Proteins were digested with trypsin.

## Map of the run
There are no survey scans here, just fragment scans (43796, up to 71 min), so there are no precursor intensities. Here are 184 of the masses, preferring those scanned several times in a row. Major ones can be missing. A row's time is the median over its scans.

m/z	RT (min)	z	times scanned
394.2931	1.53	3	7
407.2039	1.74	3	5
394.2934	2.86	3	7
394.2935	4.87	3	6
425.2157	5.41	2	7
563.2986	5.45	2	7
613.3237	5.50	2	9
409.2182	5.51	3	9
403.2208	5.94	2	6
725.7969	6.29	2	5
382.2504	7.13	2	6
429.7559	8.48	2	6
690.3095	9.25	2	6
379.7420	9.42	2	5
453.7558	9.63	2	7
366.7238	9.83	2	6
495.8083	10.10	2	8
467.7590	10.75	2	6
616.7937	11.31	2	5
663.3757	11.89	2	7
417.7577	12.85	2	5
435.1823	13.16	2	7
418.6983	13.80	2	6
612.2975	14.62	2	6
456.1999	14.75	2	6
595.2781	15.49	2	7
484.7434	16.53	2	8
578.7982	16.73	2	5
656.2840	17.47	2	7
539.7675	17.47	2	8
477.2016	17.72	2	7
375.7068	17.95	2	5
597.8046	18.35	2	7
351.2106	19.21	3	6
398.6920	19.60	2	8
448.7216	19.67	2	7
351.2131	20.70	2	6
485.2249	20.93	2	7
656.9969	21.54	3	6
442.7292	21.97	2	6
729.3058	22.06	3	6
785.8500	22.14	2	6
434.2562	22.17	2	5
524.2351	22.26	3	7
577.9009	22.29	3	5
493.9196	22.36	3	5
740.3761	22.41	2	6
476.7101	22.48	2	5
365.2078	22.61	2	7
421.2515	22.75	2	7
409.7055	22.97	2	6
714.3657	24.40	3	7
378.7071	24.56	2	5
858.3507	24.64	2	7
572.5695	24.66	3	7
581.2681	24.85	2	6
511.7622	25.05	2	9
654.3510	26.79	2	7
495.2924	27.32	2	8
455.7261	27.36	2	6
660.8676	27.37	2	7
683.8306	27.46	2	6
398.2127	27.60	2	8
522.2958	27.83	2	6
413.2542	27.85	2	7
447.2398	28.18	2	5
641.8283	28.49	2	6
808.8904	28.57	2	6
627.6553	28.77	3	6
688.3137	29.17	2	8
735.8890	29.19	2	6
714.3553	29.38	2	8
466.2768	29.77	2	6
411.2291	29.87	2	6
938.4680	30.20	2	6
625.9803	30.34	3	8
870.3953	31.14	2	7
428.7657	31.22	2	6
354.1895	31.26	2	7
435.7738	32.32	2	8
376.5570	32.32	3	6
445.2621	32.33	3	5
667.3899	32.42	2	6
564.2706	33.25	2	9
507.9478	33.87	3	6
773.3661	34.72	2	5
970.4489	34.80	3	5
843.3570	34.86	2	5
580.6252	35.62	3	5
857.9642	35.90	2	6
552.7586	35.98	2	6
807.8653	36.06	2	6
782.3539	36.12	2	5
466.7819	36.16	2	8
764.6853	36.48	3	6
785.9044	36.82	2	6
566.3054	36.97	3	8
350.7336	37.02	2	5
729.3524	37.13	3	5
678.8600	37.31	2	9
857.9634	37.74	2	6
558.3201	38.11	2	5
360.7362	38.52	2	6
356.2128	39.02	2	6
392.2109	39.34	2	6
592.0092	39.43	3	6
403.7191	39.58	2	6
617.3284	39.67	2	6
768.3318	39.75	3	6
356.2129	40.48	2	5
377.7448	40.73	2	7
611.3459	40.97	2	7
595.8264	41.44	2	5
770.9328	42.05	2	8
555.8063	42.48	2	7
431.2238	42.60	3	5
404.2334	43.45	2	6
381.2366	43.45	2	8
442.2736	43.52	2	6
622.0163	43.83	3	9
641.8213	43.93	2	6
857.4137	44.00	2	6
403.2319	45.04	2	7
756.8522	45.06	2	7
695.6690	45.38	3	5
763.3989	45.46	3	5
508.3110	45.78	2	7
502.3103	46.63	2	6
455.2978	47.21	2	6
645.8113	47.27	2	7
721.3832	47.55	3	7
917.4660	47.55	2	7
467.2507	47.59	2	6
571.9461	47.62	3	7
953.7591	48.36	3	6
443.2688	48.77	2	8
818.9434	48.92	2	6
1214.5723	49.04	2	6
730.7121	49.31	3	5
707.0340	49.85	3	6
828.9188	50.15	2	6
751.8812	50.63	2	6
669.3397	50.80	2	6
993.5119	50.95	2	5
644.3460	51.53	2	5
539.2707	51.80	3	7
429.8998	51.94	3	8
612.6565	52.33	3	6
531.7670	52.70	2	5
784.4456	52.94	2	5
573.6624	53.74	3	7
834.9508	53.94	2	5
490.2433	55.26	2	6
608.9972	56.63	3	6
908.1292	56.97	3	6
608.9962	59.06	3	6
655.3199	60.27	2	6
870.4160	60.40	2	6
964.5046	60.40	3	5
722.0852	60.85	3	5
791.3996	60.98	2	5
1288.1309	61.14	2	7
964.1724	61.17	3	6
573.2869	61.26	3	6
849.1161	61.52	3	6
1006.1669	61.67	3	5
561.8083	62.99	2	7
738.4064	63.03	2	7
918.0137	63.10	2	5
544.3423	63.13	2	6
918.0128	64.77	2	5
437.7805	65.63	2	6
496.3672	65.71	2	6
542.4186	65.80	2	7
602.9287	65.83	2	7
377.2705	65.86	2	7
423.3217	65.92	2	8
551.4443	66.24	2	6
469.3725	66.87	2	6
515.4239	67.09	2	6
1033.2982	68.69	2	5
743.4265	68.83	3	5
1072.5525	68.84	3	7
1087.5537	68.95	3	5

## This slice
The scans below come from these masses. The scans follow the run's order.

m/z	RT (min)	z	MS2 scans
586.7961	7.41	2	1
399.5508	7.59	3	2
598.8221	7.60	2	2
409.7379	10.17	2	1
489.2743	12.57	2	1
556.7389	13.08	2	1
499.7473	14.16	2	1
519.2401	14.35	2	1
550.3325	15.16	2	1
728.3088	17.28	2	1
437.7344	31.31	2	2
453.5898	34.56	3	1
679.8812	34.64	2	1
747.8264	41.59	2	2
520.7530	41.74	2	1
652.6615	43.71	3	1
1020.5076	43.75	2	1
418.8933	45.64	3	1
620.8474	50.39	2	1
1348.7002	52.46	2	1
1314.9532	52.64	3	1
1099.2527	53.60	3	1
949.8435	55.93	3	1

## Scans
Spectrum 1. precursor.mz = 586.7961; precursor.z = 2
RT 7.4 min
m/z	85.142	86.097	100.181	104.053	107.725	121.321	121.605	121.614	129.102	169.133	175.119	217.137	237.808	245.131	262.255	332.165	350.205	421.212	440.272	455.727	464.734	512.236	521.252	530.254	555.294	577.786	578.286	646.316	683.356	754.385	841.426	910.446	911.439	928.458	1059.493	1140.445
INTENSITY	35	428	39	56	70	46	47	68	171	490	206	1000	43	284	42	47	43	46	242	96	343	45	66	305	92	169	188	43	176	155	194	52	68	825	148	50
Proposed peptide: IMSSAQDHKR
Confidence: almost certain, 99%
Peak assignments:
86.10  imm(L/I)
104.05  imm(M)
175.12  y(1)
217.14  a(2)
245.13  b(2)
332.17  b(3)
421.21  y(7)++
440.27  y(3)
455.73  y(8)-H2O++
464.73  y(8)++
521.25  y(9)-H2O++
530.25  y(9)++
555.29  y(4)
577.79  p-H2O++
578.29  p-NH3++
683.36  y(5)
754.39  y(6)
841.43  y(7)
910.45  y(8)-H2O
911.44  y(8)-NH3
928.46  y(8)
1059.49  y(9)

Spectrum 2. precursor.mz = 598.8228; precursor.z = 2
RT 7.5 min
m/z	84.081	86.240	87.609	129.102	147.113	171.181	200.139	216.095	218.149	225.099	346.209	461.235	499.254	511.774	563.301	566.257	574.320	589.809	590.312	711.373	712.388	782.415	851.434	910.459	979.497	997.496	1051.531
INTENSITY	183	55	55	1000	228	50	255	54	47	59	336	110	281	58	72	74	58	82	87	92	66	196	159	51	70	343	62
Proposed peptide: AKSQAHIDAGAK
Confidence: almost certain, 99%
Peak assignments:
84.08  imm(K-NH3)
129.10  y(1)-H2O
147.11  y(1)
200.14  b(2)
216.10  internal-SQ
218.15  y(2)
346.21  y(4)
461.24  y(5)
499.25  y(10)++
563.30  y(11)++
574.32  y(6)
589.81  p-H2O++
590.31  p-NH3++
711.37  y(7)
782.42  y(8)
851.43  b(8)
910.46  y(9)
979.50  b(10)
997.50  y(10)

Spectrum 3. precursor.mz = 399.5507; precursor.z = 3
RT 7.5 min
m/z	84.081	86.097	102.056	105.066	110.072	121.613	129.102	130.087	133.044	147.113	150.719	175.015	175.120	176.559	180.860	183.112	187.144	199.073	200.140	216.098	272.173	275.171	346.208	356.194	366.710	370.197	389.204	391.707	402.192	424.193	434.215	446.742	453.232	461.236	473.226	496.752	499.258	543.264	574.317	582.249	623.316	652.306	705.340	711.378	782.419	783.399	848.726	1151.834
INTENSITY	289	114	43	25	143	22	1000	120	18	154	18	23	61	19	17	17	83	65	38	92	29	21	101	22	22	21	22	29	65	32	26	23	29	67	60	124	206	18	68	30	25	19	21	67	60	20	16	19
The same neutral mass as scan 2, in a different charge state and at about the same time. Shared peaks include that scan's b(2), y(1), y(4), y(5), y(6), y(7), y(8) and y(10)++.
Proposed peptide: AKSQAHIDAGAK
Confidence: almost certain, 99%
Peak assignments:
84.08  imm(K-NH3)
86.10  imm(L/I)
110.07  imm(H)
129.10  y(1)-H2O
130.09  y(1)-NH3
147.11  y(1)
183.11  b(2)-NH3
200.14  b(2)
275.17  y(3)
346.21  y(4)
356.19  y(7)++
391.71  y(8)++
424.19  internal-SQAH
446.74  y(9)-H2O++
453.23  b(9)-NH3++
461.24  y(5)
499.26  y(10)++
574.32  y(6)
623.32  b(6)
711.38  y(7)
782.42  y(8)

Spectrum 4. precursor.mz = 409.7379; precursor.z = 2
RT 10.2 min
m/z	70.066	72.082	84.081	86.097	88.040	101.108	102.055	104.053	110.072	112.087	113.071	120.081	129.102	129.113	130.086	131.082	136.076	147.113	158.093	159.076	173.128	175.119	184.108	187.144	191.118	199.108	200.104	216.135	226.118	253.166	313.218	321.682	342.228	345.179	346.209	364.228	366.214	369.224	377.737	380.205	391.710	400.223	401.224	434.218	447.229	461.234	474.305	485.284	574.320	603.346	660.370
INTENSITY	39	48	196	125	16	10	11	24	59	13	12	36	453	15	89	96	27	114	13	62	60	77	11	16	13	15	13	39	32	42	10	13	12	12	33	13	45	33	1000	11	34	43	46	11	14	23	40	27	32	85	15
Proposed peptide: unidentified

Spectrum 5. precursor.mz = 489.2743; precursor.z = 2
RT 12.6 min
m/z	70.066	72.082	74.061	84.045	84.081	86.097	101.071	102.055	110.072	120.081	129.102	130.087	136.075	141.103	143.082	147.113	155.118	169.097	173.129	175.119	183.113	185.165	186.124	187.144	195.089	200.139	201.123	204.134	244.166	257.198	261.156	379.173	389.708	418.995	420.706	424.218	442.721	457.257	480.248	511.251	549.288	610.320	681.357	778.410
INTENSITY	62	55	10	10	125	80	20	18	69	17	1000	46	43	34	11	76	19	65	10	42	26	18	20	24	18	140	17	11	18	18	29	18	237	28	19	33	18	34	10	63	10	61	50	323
Proposed peptide: AKPAVSYGGK
Confidence: almost certain, 99%
Peak assignments:
70.07  imm(P)
72.08  imm(V)
84.08  imm(K-NH3)
129.10  y(1)-H2O
130.09  y(1)-NH3
136.08  imm(Y)
141.10  internal-PA-CO
147.11  y(1)
169.10  internal-PA
183.11  b(2)-NH3
186.12  y(2)-H2O
200.14  b(2)
204.13  y(2)
261.16  y(3)
389.71  y(8)++
424.22  y(4)
511.25  y(5)
610.32  y(6)
681.36  y(7)
778.41  y(8)

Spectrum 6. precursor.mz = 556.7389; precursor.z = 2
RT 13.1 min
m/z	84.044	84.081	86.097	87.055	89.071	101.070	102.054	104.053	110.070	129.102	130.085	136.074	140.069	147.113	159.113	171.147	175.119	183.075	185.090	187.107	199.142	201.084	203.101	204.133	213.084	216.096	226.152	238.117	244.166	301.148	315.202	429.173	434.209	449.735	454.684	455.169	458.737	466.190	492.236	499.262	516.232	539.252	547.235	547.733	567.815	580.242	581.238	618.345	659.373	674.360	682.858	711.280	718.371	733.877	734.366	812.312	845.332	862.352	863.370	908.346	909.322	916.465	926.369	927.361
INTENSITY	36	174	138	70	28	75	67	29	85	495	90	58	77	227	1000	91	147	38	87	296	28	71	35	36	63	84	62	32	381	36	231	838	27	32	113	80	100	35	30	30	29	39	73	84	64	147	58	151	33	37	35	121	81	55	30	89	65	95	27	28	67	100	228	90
Proposed peptide: SVNTMNM(ox)DGK
Confidence: almost certain, 99%
Peak assignments:
84.08  imm(K-NH3)
87.06  imm(N)
104.05  imm(M)
129.10  y(1)-H2O
130.09  y(1)-NH3
147.11  y(1)
159.11  a(2)
187.11  b(2)
204.13  y(2)
301.15  b(3)
454.68  y(8)-H2O++
455.17  y(8)-NH3++
466.19  y(4)
547.73  p-H2O++
580.24  y(5)
711.28  y(6)
812.31  y(7)
908.35  y(8)-H2O
926.37  y(8)

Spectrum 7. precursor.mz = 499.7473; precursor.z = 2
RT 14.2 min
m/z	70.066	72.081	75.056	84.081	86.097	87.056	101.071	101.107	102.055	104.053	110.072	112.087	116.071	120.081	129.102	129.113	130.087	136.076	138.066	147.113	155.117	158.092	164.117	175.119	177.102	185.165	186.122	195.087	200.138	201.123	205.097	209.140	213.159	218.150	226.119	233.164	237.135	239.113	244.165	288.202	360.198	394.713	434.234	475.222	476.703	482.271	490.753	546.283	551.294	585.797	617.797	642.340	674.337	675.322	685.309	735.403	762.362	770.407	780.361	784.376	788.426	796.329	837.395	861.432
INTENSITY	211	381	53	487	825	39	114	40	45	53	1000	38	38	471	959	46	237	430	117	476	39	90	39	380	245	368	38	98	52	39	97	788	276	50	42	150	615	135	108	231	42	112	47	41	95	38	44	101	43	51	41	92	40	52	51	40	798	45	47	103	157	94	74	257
Proposed peptide: HVSEEELR
Confidence: almost certain, 99%
Peak assignments:
72.08  imm(V)
86.10  imm(L/I)
102.06  imm(E)
110.07  imm(H)
112.09  imm(R-NH3)
129.11  imm(R)
158.09  y(1)-NH3
175.12  y(1)
209.14  a(2)
237.14  b(2)
288.20  y(2)
546.28  y(4)
675.32  y(5)
762.36  y(6)
861.43  y(7)

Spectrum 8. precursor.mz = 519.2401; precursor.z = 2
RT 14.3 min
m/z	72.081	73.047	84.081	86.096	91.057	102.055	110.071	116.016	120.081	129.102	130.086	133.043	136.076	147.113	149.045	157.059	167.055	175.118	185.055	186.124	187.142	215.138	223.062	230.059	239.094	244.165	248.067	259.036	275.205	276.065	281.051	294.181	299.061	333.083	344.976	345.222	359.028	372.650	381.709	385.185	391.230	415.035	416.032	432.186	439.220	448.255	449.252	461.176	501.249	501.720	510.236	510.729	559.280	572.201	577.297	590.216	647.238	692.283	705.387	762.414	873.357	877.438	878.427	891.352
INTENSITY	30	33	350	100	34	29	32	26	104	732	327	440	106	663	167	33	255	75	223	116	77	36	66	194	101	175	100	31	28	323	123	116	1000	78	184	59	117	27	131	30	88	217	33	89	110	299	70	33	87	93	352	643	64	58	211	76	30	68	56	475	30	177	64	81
Proposed peptide: C(cam)DGKEGPFK
Confidence: almost certain, 99%
Peak assignments:
84.08  imm(K-NH3)
102.06  imm(E)
120.08  imm(F)
129.10  y(1)-H2O
130.09  y(1)-NH3
133.04  a(1)
147.11  y(1)
186.12  internal-GK
248.07  a(2)
276.07  b(2)
294.18  y(2)
333.08  b(3)
372.65  b(7)++
381.71  y(7)++
391.23  y(3)
439.22  y(8)++
448.26  y(4)
461.18  b(4)
510.24  p-H2O++
510.73  p-NH3++
559.28  y(5)-H2O
572.20  b(5)-H2O
577.30  y(5)
590.22  b(5)
647.24  b(6)
705.39  y(6)
762.41  y(7)
873.36  b(8)-H2O
877.44  y(8)
891.35  b(8)

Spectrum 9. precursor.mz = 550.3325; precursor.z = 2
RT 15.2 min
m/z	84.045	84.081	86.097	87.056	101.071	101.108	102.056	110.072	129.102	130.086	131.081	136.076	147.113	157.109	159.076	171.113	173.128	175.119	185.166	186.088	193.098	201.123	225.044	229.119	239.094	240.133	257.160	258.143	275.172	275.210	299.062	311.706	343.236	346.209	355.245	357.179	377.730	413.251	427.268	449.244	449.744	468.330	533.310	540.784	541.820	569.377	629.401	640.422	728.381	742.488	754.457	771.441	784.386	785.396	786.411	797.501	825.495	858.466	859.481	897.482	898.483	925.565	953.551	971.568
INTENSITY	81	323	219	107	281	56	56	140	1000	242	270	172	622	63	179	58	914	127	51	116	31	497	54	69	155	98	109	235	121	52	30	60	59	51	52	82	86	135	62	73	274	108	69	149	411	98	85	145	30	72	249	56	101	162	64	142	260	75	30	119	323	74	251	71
Proposed peptide: RVVLTANAQK
Confidence: almost certain, 99%
Peak assignments:
84.05  imm(Q-NH3)
84.08  imm(K-NH3)
86.10  imm(L/I)
87.06  imm(N)
101.07  imm(Q)
101.11  imm(K)
129.10  y(1)-H2O
130.09  y(1)-NH3
147.11  y(1)
257.16  y(2)-H2O
258.14  y(2)-NH3
275.17  y(2)
311.71  b(6)-H2O++
346.21  y(3)
355.25  b(3)
377.73  b(7)++
413.25  b(8)++
468.33  b(4)
541.82  p-NH3++
569.38  b(5)
754.46  b(7)
797.50  a(8)
825.50  b(8)
953.55  b(9)

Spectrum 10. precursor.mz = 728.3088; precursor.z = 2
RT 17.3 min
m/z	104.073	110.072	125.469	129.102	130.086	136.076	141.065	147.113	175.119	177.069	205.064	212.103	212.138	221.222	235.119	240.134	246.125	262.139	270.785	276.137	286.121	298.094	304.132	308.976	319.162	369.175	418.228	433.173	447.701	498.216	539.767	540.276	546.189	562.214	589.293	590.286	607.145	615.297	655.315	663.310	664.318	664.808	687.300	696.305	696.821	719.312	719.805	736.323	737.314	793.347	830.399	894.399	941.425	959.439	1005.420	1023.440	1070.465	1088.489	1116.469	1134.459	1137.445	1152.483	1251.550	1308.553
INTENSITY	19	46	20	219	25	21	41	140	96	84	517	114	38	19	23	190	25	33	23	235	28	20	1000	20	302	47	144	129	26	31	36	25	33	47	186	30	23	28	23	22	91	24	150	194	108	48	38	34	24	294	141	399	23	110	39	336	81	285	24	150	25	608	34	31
Proposed peptide: M(ox)GVEETGM(ox)GNVGDK
Confidence: almost certain, 99%
Peak assignments:
129.10  y(1)-H2O
130.09  y(1)-NH3
141.07  b(2)-CH4SO
147.11  y(1)
177.07  a(2)
205.06  b(2)
240.13  b(3)-CH4SO
262.14  y(2)
276.14  a(3)
286.12  b(3)-H2O
304.13  b(3)
319.16  y(3)
369.18  b(4)-CH4SO
418.23  y(4)
433.17  b(4)
447.70  y(9)++
498.22  b(5)-CH4SO
562.21  b(5)
589.29  y(6)
696.31  p-CH4SO++
719.31  p-H2O++
736.32  y(7)
793.35  y(8)
830.40  y(9)-CH4SO
894.40  y(9)
959.44  y(10)-CH4SO
1005.42  y(10)-H2O
1023.44  y(10)
1088.49  y(11)-CH4SO
1134.46  y(11)-H2O
1137.45  b(11)
1152.48  y(11)
1251.55  y(12)
1308.55  y(13)

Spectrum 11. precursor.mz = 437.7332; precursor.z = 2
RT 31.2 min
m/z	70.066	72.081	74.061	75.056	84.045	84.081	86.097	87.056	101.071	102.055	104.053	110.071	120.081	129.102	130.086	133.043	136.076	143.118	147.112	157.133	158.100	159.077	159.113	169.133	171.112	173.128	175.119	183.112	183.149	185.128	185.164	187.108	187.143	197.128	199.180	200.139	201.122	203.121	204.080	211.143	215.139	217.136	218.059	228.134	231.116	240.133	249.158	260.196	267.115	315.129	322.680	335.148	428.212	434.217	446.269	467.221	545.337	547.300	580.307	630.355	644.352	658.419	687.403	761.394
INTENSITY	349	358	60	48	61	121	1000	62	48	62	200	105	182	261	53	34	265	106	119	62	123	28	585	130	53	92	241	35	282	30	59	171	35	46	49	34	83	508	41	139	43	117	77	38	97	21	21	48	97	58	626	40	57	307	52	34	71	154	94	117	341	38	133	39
Proposed peptide: MVPLVC(cam)R
Confidence: about even, 45%
Also possible: MVPIVC(cam)R (about even, 45%)
Peak assignments under the best match:
70.07  imm(P)
72.08  imm(V)
86.10  imm(L/I)
104.05  imm(M)
133.04  imm(C(cam))
169.13  internal-VP-CO
175.12  y(1)
183.15  internal-PL-CO
197.13  internal-VP
203.12  a(2)
211.14  internal-PL
231.12  b(2)
322.68  y(5)++
335.15  y(2)
434.22  y(3)
547.30  y(4)
644.35  y(5)

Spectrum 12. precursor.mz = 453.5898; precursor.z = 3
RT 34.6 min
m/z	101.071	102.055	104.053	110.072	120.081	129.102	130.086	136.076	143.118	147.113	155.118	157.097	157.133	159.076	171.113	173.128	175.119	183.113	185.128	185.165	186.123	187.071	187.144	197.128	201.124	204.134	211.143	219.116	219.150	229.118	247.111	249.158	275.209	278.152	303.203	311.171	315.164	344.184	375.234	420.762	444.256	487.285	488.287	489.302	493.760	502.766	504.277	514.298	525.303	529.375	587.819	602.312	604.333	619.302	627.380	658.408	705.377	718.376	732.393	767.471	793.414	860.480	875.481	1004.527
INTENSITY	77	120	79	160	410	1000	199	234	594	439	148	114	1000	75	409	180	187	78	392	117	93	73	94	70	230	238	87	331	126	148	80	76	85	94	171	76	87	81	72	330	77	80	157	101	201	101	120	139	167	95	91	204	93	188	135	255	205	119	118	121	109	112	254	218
Proposed peptide: ALAVEGLTDDVKK
Confidence: almost certain, 99%
Peak assignments:
102.06  imm(E)
129.10  y(1)-H2O
130.09  y(1)-NH3
147.11  y(1)
157.13  a(2)
185.13  b(2)
275.21  y(2)
344.18  y(6)-H2O++
489.30  y(4)
493.76  y(9)-H2O++
502.77  y(9)++
587.82  y(11)++
604.33  y(5)
705.38  y(6)
875.48  y(8)
1004.53  y(9)

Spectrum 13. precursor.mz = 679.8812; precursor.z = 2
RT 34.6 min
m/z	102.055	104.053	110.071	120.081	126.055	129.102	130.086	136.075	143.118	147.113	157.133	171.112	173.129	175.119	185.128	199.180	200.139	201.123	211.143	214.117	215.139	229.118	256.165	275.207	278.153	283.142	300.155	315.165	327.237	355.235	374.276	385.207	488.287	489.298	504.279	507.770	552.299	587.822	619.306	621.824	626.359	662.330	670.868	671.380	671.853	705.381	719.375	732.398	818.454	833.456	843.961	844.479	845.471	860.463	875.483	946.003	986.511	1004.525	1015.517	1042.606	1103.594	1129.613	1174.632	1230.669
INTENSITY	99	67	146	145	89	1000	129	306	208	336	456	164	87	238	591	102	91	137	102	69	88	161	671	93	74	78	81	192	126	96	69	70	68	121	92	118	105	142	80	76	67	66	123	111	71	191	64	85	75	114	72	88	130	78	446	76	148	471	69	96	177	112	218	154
The same neutral mass as scan 12, in a different charge state and at about the same time. Shared peaks include that scan's b(2), y(1), y(2), y(4), y(6), y(8), y(9) and y(11)++.
Proposed peptide: ALAVEGLTDDVKK
Confidence: almost certain, 99%
Peak assignments:
102.06  imm(E)
129.10  y(1)-H2O
130.09  y(1)-NH3
143.12  internal-AV-CO
147.11  y(1)
157.13  a(2)
171.11  internal-AV
185.13  b(2)
201.12  internal-VE-CO
215.14  internal-LT
229.12  internal-VE
256.17  b(3)
275.21  y(2)
300.16  internal-AVE
327.24  a(4)
355.24  b(4)
374.28  y(3)
489.30  y(4)
552.30  y(10)++
587.82  y(11)++
670.87  p-H2O++
705.38  y(6)
818.45  y(7)
875.48  y(8)
986.51  y(9)-H2O
1004.53  y(9)
1103.59  y(10)
1174.63  y(11)

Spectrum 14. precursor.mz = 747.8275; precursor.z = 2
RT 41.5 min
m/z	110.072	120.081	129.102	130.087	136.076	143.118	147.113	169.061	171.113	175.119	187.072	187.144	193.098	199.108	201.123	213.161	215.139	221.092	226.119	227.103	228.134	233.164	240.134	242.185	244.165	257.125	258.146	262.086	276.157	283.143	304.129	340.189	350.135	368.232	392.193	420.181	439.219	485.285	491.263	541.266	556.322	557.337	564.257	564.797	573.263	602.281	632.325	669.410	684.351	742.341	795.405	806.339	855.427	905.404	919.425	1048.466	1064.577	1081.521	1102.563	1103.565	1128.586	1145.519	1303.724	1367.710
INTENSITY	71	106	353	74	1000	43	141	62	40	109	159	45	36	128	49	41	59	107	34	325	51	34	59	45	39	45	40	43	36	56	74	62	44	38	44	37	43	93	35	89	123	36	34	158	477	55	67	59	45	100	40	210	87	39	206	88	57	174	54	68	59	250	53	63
Proposed peptide: EGYPE(me)VGM(ox)YYEK
Confidence: more likely than not, 70%
Peak assignments:
129.10  y(1)-H2O
130.09  y(1)-NH3
136.08  imm(Y)
147.11  y(1)
169.06  b(2)-H2O
187.07  b(2)
193.10  internal-GY-CO
221.09  internal-GY
258.15  y(2)-H2O
276.16  y(2)
340.19  internal-PE(me)V
350.14  b(3)
439.22  y(3)
541.27  y(9)-CH4SO++
564.26  y(9)-H2O++
573.26  y(9)++
602.28  y(4)
742.34  y(6)-CH4SO
806.34  y(6)
905.40  y(7)
1048.47  y(8)
1081.52  y(9)-CH4SO
1145.52  y(9)

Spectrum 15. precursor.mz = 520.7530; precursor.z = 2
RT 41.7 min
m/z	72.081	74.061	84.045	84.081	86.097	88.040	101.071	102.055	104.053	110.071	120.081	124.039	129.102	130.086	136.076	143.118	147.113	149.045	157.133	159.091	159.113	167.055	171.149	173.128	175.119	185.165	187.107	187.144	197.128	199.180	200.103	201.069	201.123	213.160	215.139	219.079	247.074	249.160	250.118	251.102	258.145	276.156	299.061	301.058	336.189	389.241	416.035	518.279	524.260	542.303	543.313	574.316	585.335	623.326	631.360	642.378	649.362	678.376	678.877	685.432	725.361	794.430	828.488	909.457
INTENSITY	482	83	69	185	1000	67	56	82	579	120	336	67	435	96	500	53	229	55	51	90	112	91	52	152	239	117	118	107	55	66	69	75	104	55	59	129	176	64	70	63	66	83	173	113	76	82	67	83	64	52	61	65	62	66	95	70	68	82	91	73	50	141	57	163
Proposed peptide: MDYLEIEK
Confidence: almost certain, 99%
Peak assignments:
84.05  imm(E-H2O)
84.08  imm(K-NH3)
86.10  imm(L/I)
88.04  imm(D)
102.06  imm(E)
104.05  imm(M)
129.10  y(1)-H2O
130.09  y(1)-NH3
136.08  imm(Y)
147.11  y(1)
219.08  a(2)
247.07  b(2)
258.15  y(2)-H2O
276.16  y(2)
389.24  y(3)
518.28  y(4)
631.36  y(5)
794.43  y(6)
909.46  y(7)

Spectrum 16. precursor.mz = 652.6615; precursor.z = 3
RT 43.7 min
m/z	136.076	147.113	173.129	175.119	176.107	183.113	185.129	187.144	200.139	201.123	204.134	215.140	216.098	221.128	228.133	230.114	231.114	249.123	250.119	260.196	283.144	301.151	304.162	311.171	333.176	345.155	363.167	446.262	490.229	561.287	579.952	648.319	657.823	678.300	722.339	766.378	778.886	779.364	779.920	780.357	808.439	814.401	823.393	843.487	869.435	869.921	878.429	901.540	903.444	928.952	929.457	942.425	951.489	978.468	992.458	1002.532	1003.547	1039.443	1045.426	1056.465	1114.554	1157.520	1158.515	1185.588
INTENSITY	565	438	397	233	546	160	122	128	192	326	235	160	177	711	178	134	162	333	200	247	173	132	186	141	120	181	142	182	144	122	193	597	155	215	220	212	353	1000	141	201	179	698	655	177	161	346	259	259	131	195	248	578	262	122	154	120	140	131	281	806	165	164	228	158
Proposed peptide: VTQALEEAYKGLYGEER
Confidence: almost certain, 99%
Peak assignments:
136.08  imm(Y)
173.13  a(2)
175.12  y(1)
183.11  b(2)-H2O
201.12  b(2)
301.15  internal-TQA
304.16  y(2)
311.17  b(3)-H2O
490.23  y(4)
657.82  y(11)++
722.34  y(12)++
766.38  y(6)
778.89  y(13)++
814.40  y(14)++
823.39  y(7)
869.44  y(15)-H2O++
869.92  y(15)-NH3++
878.43  y(15)++
928.95  y(16)++
929.46  y(16)++ M+1
951.49  y(8)
1114.55  y(9)
1185.59  y(10)

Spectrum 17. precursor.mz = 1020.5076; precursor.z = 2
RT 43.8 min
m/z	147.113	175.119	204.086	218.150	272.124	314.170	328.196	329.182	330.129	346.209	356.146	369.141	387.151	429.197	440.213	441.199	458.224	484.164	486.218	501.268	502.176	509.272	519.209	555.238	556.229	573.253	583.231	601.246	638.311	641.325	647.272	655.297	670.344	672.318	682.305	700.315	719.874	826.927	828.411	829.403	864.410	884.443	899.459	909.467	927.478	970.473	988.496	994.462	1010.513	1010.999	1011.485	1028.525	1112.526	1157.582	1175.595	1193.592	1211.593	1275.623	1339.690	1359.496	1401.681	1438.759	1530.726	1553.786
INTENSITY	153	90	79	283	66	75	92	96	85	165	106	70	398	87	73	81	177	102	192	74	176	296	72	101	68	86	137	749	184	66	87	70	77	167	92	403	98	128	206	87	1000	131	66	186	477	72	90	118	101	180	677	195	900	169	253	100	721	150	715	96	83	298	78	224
Proposed peptide: VGDDVDVKVTFPEEYQAK picked at isotope +1
Confidence: almost certain, 99%
Peak assignments:
147.11  y(1)
218.15  y(2)
272.12  b(3)
314.17  internal-VDV
328.20  y(3)-H2O
329.18  y(3)-NH3
330.13  internal-DDV
346.21  y(3)
356.15  internal-PEE
369.14  b(4)-H2O
387.15  b(4)
429.20  internal-DVDV
458.22  a(5)
486.22  b(5)
509.27  y(4)
519.21  internal-PEEY
573.25  a(6)
583.23  b(6)-H2O
601.25  b(6)
638.31  y(5)
670.34  y(11)++
672.32  a(7)
682.31  b(7)-H2O
700.32  b(7)
826.93  y(14)++
828.41  b(8)
864.41  y(7)
884.44  y(15)++
909.47  b(9)-H2O
927.48  b(9)
970.47  y(17)++
1010.51  b(10)-H2O
1011.00  p-H2O++
1011.49  y(8)
1028.53  b(10)
1112.53  y(9)
1157.58  b(11)-H2O
1175.60  b(11)
1193.59  y(10)-H2O
1211.59  y(10)
1339.69  y(11)
1401.68  b(13)
1438.76  y(12)
1530.73  b(14)
1553.79  y(13)

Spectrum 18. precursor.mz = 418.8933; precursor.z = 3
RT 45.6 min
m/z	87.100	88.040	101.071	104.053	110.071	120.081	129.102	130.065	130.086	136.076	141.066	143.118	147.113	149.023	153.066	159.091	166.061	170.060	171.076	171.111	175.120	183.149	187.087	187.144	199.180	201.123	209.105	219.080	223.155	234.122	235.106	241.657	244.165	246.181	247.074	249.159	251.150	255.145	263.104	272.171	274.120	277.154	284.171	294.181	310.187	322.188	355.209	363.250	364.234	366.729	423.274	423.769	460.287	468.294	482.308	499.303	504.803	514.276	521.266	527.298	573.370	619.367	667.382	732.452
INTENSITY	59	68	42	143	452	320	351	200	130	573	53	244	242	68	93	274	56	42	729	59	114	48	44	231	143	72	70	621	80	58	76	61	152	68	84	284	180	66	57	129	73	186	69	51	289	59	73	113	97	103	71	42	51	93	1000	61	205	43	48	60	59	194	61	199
Proposed peptide: DMYILHPLPR
Confidence: almost certain, 99%
Peak assignments:
88.04  a(1)
104.05  imm(M)
110.07  imm(H)
136.08  imm(Y)
175.12  y(1)
219.08  a(2)
223.16  internal-LH-CO
241.66  y(4)++
247.07  b(2)
249.16  internal-YI-CO
251.15  internal-LH
255.15  y(2)-NH3
272.17  y(2)
277.15  internal-YI
310.19  y(5)++
364.23  internal-ILH
366.73  y(6)++
423.27  y(7)++
482.31  y(4)
504.80  y(8)++
527.30  internal-YILH
619.37  y(5)
732.45  y(6)

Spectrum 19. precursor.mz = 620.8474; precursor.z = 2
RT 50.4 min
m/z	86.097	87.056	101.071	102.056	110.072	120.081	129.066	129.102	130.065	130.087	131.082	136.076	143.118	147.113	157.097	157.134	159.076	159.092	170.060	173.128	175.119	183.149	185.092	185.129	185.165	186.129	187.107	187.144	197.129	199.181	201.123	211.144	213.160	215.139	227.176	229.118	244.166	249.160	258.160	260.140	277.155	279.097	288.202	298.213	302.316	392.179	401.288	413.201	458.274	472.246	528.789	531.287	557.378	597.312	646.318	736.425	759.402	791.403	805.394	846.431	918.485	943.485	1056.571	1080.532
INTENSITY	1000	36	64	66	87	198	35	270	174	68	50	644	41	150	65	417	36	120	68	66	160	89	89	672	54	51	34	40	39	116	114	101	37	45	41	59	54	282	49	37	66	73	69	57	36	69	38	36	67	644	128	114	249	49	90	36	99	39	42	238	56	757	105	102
Proposed peptide: AILPSLDNIER
Confidence: almost certain, 99%
Peak assignments:
86.10  imm(L/I)
87.06  imm(N)
102.06  imm(E)
157.10  internal-PS-CO
157.13  a(2)
173.13  internal-SL-CO
175.12  y(1)
183.15  internal-LP-CO
185.09  internal-PS
185.13  b(2)
199.18  internal-IL-CO
201.12  internal-SL
211.14  internal-LP
227.18  internal-IL
229.12  internal-LD
298.21  b(3)
413.20  internal-PSLD
472.25  y(8)++
528.79  y(9)++
531.29  y(4)
646.32  y(5)
759.40  y(6)
846.43  y(7)
943.49  y(8)
1056.57  y(9)

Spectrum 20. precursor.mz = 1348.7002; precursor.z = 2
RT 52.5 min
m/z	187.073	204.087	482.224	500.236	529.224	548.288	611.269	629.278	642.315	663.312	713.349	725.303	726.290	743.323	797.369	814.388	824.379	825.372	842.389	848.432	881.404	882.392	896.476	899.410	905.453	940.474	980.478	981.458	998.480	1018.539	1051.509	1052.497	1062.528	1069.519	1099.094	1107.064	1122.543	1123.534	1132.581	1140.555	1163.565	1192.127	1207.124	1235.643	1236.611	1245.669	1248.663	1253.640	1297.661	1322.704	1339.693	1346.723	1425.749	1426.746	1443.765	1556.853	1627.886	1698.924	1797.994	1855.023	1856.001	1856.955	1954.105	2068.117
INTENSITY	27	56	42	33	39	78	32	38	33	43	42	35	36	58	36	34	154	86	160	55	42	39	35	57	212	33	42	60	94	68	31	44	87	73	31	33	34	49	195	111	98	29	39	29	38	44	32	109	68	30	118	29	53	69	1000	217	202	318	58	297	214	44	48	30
Proposed peptide: EALGEENVGVAALPTINIGGKDC(cam)QLK
Confidence: almost certain, 99%
Peak assignments:
187.07  internal-GE
482.22  b(5)-H2O
500.24  b(5)
548.29  y(4)
611.27  b(6)-H2O
629.28  b(6)
663.31  y(5)
726.29  b(7)-NH3
743.32  b(7)
824.38  b(8)-H2O
825.37  b(8)-NH3
842.39  b(8)
848.43  y(7)
881.40  b(9)-H2O
882.39  b(9)-NH3
899.41  b(9)
905.45  y(8)
980.48  b(10)-H2O
981.46  b(10)-NH3
998.48  b(10)
1018.54  y(9)
1051.51  b(11)-H2O
1052.50  b(11)-NH3
1069.52  b(11)
1099.09  y(21)++
1122.54  b(12)-H2O
1123.53  b(12)-NH3
1132.58  y(10)
1140.56  b(12)
1192.13  y(23)++
1236.61  b(13)-NH3
1245.67  y(11)
1248.66  y(24)++
1253.64  b(13)
1339.69  p-H2O++
1346.72  y(12)
1425.75  y(13)-H2O
1426.75  y(13)-NH3
1443.77  y(13)
1556.85  y(14)
1627.89  y(15)
1698.92  y(16)
1797.99  y(17)
1855.02  y(18)
2068.12  y(20)

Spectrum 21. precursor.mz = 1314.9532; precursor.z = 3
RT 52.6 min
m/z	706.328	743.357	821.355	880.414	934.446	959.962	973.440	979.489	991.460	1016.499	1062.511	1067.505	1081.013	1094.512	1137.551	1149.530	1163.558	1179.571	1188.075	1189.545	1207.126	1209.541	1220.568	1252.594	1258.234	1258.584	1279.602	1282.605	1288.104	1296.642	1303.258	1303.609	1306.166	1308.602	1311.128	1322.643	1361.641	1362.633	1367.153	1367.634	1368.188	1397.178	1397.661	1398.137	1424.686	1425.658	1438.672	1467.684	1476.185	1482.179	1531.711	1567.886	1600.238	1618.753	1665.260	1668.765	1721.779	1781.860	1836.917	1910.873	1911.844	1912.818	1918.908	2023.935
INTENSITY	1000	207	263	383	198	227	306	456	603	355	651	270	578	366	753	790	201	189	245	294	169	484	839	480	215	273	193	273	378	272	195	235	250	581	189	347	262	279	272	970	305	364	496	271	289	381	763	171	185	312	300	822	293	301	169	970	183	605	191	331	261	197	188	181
Proposed peptide: VATDINEHVDDINKAC(cam)DLHLTEAFASAGLDSGSNWR picked at isotope +1
Confidence: almost certain, 99%
Peak assignments:
706.33  y(6)
743.36  b(7)
821.36  y(7)
880.41  b(8)
934.45  y(8)
959.96  y(18)++
973.44  y(9)-H2O
979.49  b(9)
991.46  y(9)
1016.50  y(19)++
1062.51  y(10)
1081.01  b(19)++
1094.51  b(10)
1137.55  b(20)++
1149.53  y(11)
1179.57  b(21)-NH3++
1188.08  b(21)++
1189.55  y(22)++
1209.54  b(11)
1220.57  y(12)
1252.59  b(22)++
1279.60  b(23)-NH3++
1288.10  b(23)++
1308.60  p-H2O+++
1322.64  b(12)
1361.64  b(24)++
1367.15  y(25)++
1367.63  y(13)
1397.18  b(25)++
1424.69  y(26)++
1438.67  y(14)
1467.68  b(27)-NH3++
1476.19  b(27)++
1482.18  y(27)++
1531.71  y(28)++
1600.24  y(29)++
1618.75  b(30)++
1668.77  y(16)
1721.78  y(31)++
1781.86  y(17)
1910.87  b(17)
1918.91  y(18)
2023.94  b(18)

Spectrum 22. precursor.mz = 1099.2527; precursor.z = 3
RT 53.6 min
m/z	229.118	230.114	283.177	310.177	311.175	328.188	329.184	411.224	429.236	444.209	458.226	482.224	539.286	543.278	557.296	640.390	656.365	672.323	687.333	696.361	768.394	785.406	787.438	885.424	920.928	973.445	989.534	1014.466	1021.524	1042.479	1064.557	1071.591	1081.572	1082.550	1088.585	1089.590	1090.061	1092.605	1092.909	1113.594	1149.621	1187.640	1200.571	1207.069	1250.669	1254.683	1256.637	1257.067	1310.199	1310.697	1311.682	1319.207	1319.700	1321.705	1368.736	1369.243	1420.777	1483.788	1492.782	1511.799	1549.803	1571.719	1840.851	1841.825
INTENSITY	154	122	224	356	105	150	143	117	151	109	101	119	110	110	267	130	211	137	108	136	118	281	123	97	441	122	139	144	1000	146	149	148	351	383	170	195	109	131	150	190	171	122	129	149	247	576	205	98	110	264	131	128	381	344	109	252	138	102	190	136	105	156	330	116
Proposed peptide: IDVTQVEPGKPFIFTAEVATKPEVTLGDYK picked at isotope +3
Confidence: almost certain, 99%
Peak assignments:
229.12  b(2)
230.11  internal-TQ
283.18  internal-PGK
310.18  y(2)
311.18  internal-VTQ-H2O
328.19  b(3)
329.18  internal-VTQ
411.22  b(4)-H2O
429.24  b(4)
444.21  internal-DVTQ
458.23  internal-TQVE
482.22  y(4)
539.29  b(5)-H2O
557.30  b(5)
656.37  b(6)
696.36  y(6)
785.41  b(7)
1021.52  y(9)
1113.59  y(20)++
1149.62  y(10)
1250.67  y(11)
1254.68  y(23)++
1310.20  y(24)-H2O++
1310.70  y(24)-NH3++
1319.21  y(24)++
1319.70  y(24)++ M+1
1321.71  y(12)
1368.74  y(25)++
1369.24  y(25)++ M+1
1420.78  y(13)
1483.79  b(28)-NH3++

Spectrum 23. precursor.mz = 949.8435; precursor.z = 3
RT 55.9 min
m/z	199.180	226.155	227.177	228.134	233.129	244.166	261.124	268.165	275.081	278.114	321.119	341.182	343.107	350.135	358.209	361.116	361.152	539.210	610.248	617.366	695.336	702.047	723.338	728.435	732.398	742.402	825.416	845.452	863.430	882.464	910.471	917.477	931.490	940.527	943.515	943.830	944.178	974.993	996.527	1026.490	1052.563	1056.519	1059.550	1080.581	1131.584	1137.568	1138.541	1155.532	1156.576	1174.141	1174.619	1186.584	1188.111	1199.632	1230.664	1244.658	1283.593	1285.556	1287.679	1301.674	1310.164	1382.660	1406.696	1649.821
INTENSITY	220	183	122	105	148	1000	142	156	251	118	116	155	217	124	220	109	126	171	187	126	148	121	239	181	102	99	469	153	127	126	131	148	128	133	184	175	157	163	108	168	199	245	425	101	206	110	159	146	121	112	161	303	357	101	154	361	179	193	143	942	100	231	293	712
Proposed peptide: LLSEIADYFRPIRDEALDSGLLNPK picked at isotope +2
Confidence: highly likely, 90%
Peak assignments:
199.18  a(2)
226.16  y(2)-H2O
227.18  b(2)
244.17  y(2)
341.18  y(3)-NH3
350.14  internal-ADY
358.21  y(3)
728.44  y(7)
742.40  b(7)
845.45  b(14)++
943.52  p-NH3+++
1052.56  y(18)++
1059.55  b(18)++
1131.58  b(20)++
1188.11  b(21)++
1244.66  b(22)++
1287.68  b(11)-H2O
1301.67  b(23)++
1310.16  y(23)++

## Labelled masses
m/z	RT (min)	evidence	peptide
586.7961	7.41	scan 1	IMSSAQDHKR
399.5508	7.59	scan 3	AKSQAHIDAGAK
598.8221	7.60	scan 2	AKSQAHIDAGAK
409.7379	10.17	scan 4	unassigned
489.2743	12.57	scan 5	AKPAVSYGGK
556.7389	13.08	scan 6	SVNTMNM(ox)DGK
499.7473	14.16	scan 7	HVSEEELR
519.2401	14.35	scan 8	C(cam)DGKEGPFK
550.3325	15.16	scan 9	RVVLTANAQK
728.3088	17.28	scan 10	M(ox)GVEETGM(ox)GNVGDK
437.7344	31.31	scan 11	MVPLVC(cam)R (I or L uncertain)
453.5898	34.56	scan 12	ALAVEGLTDDVKK
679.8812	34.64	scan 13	ALAVEGLTDDVKK
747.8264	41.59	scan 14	EGYPE(me)VGM(ox)YYEK (uncertain)
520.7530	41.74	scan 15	MDYLEIEK
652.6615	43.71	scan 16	VTQALEEAYKGLYGEER
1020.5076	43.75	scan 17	VGDDVDVKVTFPEEYQAK picked at isotope +1
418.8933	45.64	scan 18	DMYILHPLPR
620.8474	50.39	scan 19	AILPSLDNIER
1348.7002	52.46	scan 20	EALGEENVGVAALPTINIGGKDC(cam)QLK
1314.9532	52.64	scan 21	VATDINEHVDDINKAC(cam)DLHLTEAFASAGLDSGSNWR picked at isotope +1
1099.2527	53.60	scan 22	IDVTQVEPGKPFIFTAEVATKPEVTLGDYK picked at isotope +3
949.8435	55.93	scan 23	LLSEIADYFRPIRDEALDSGLLNPK picked at isotope +2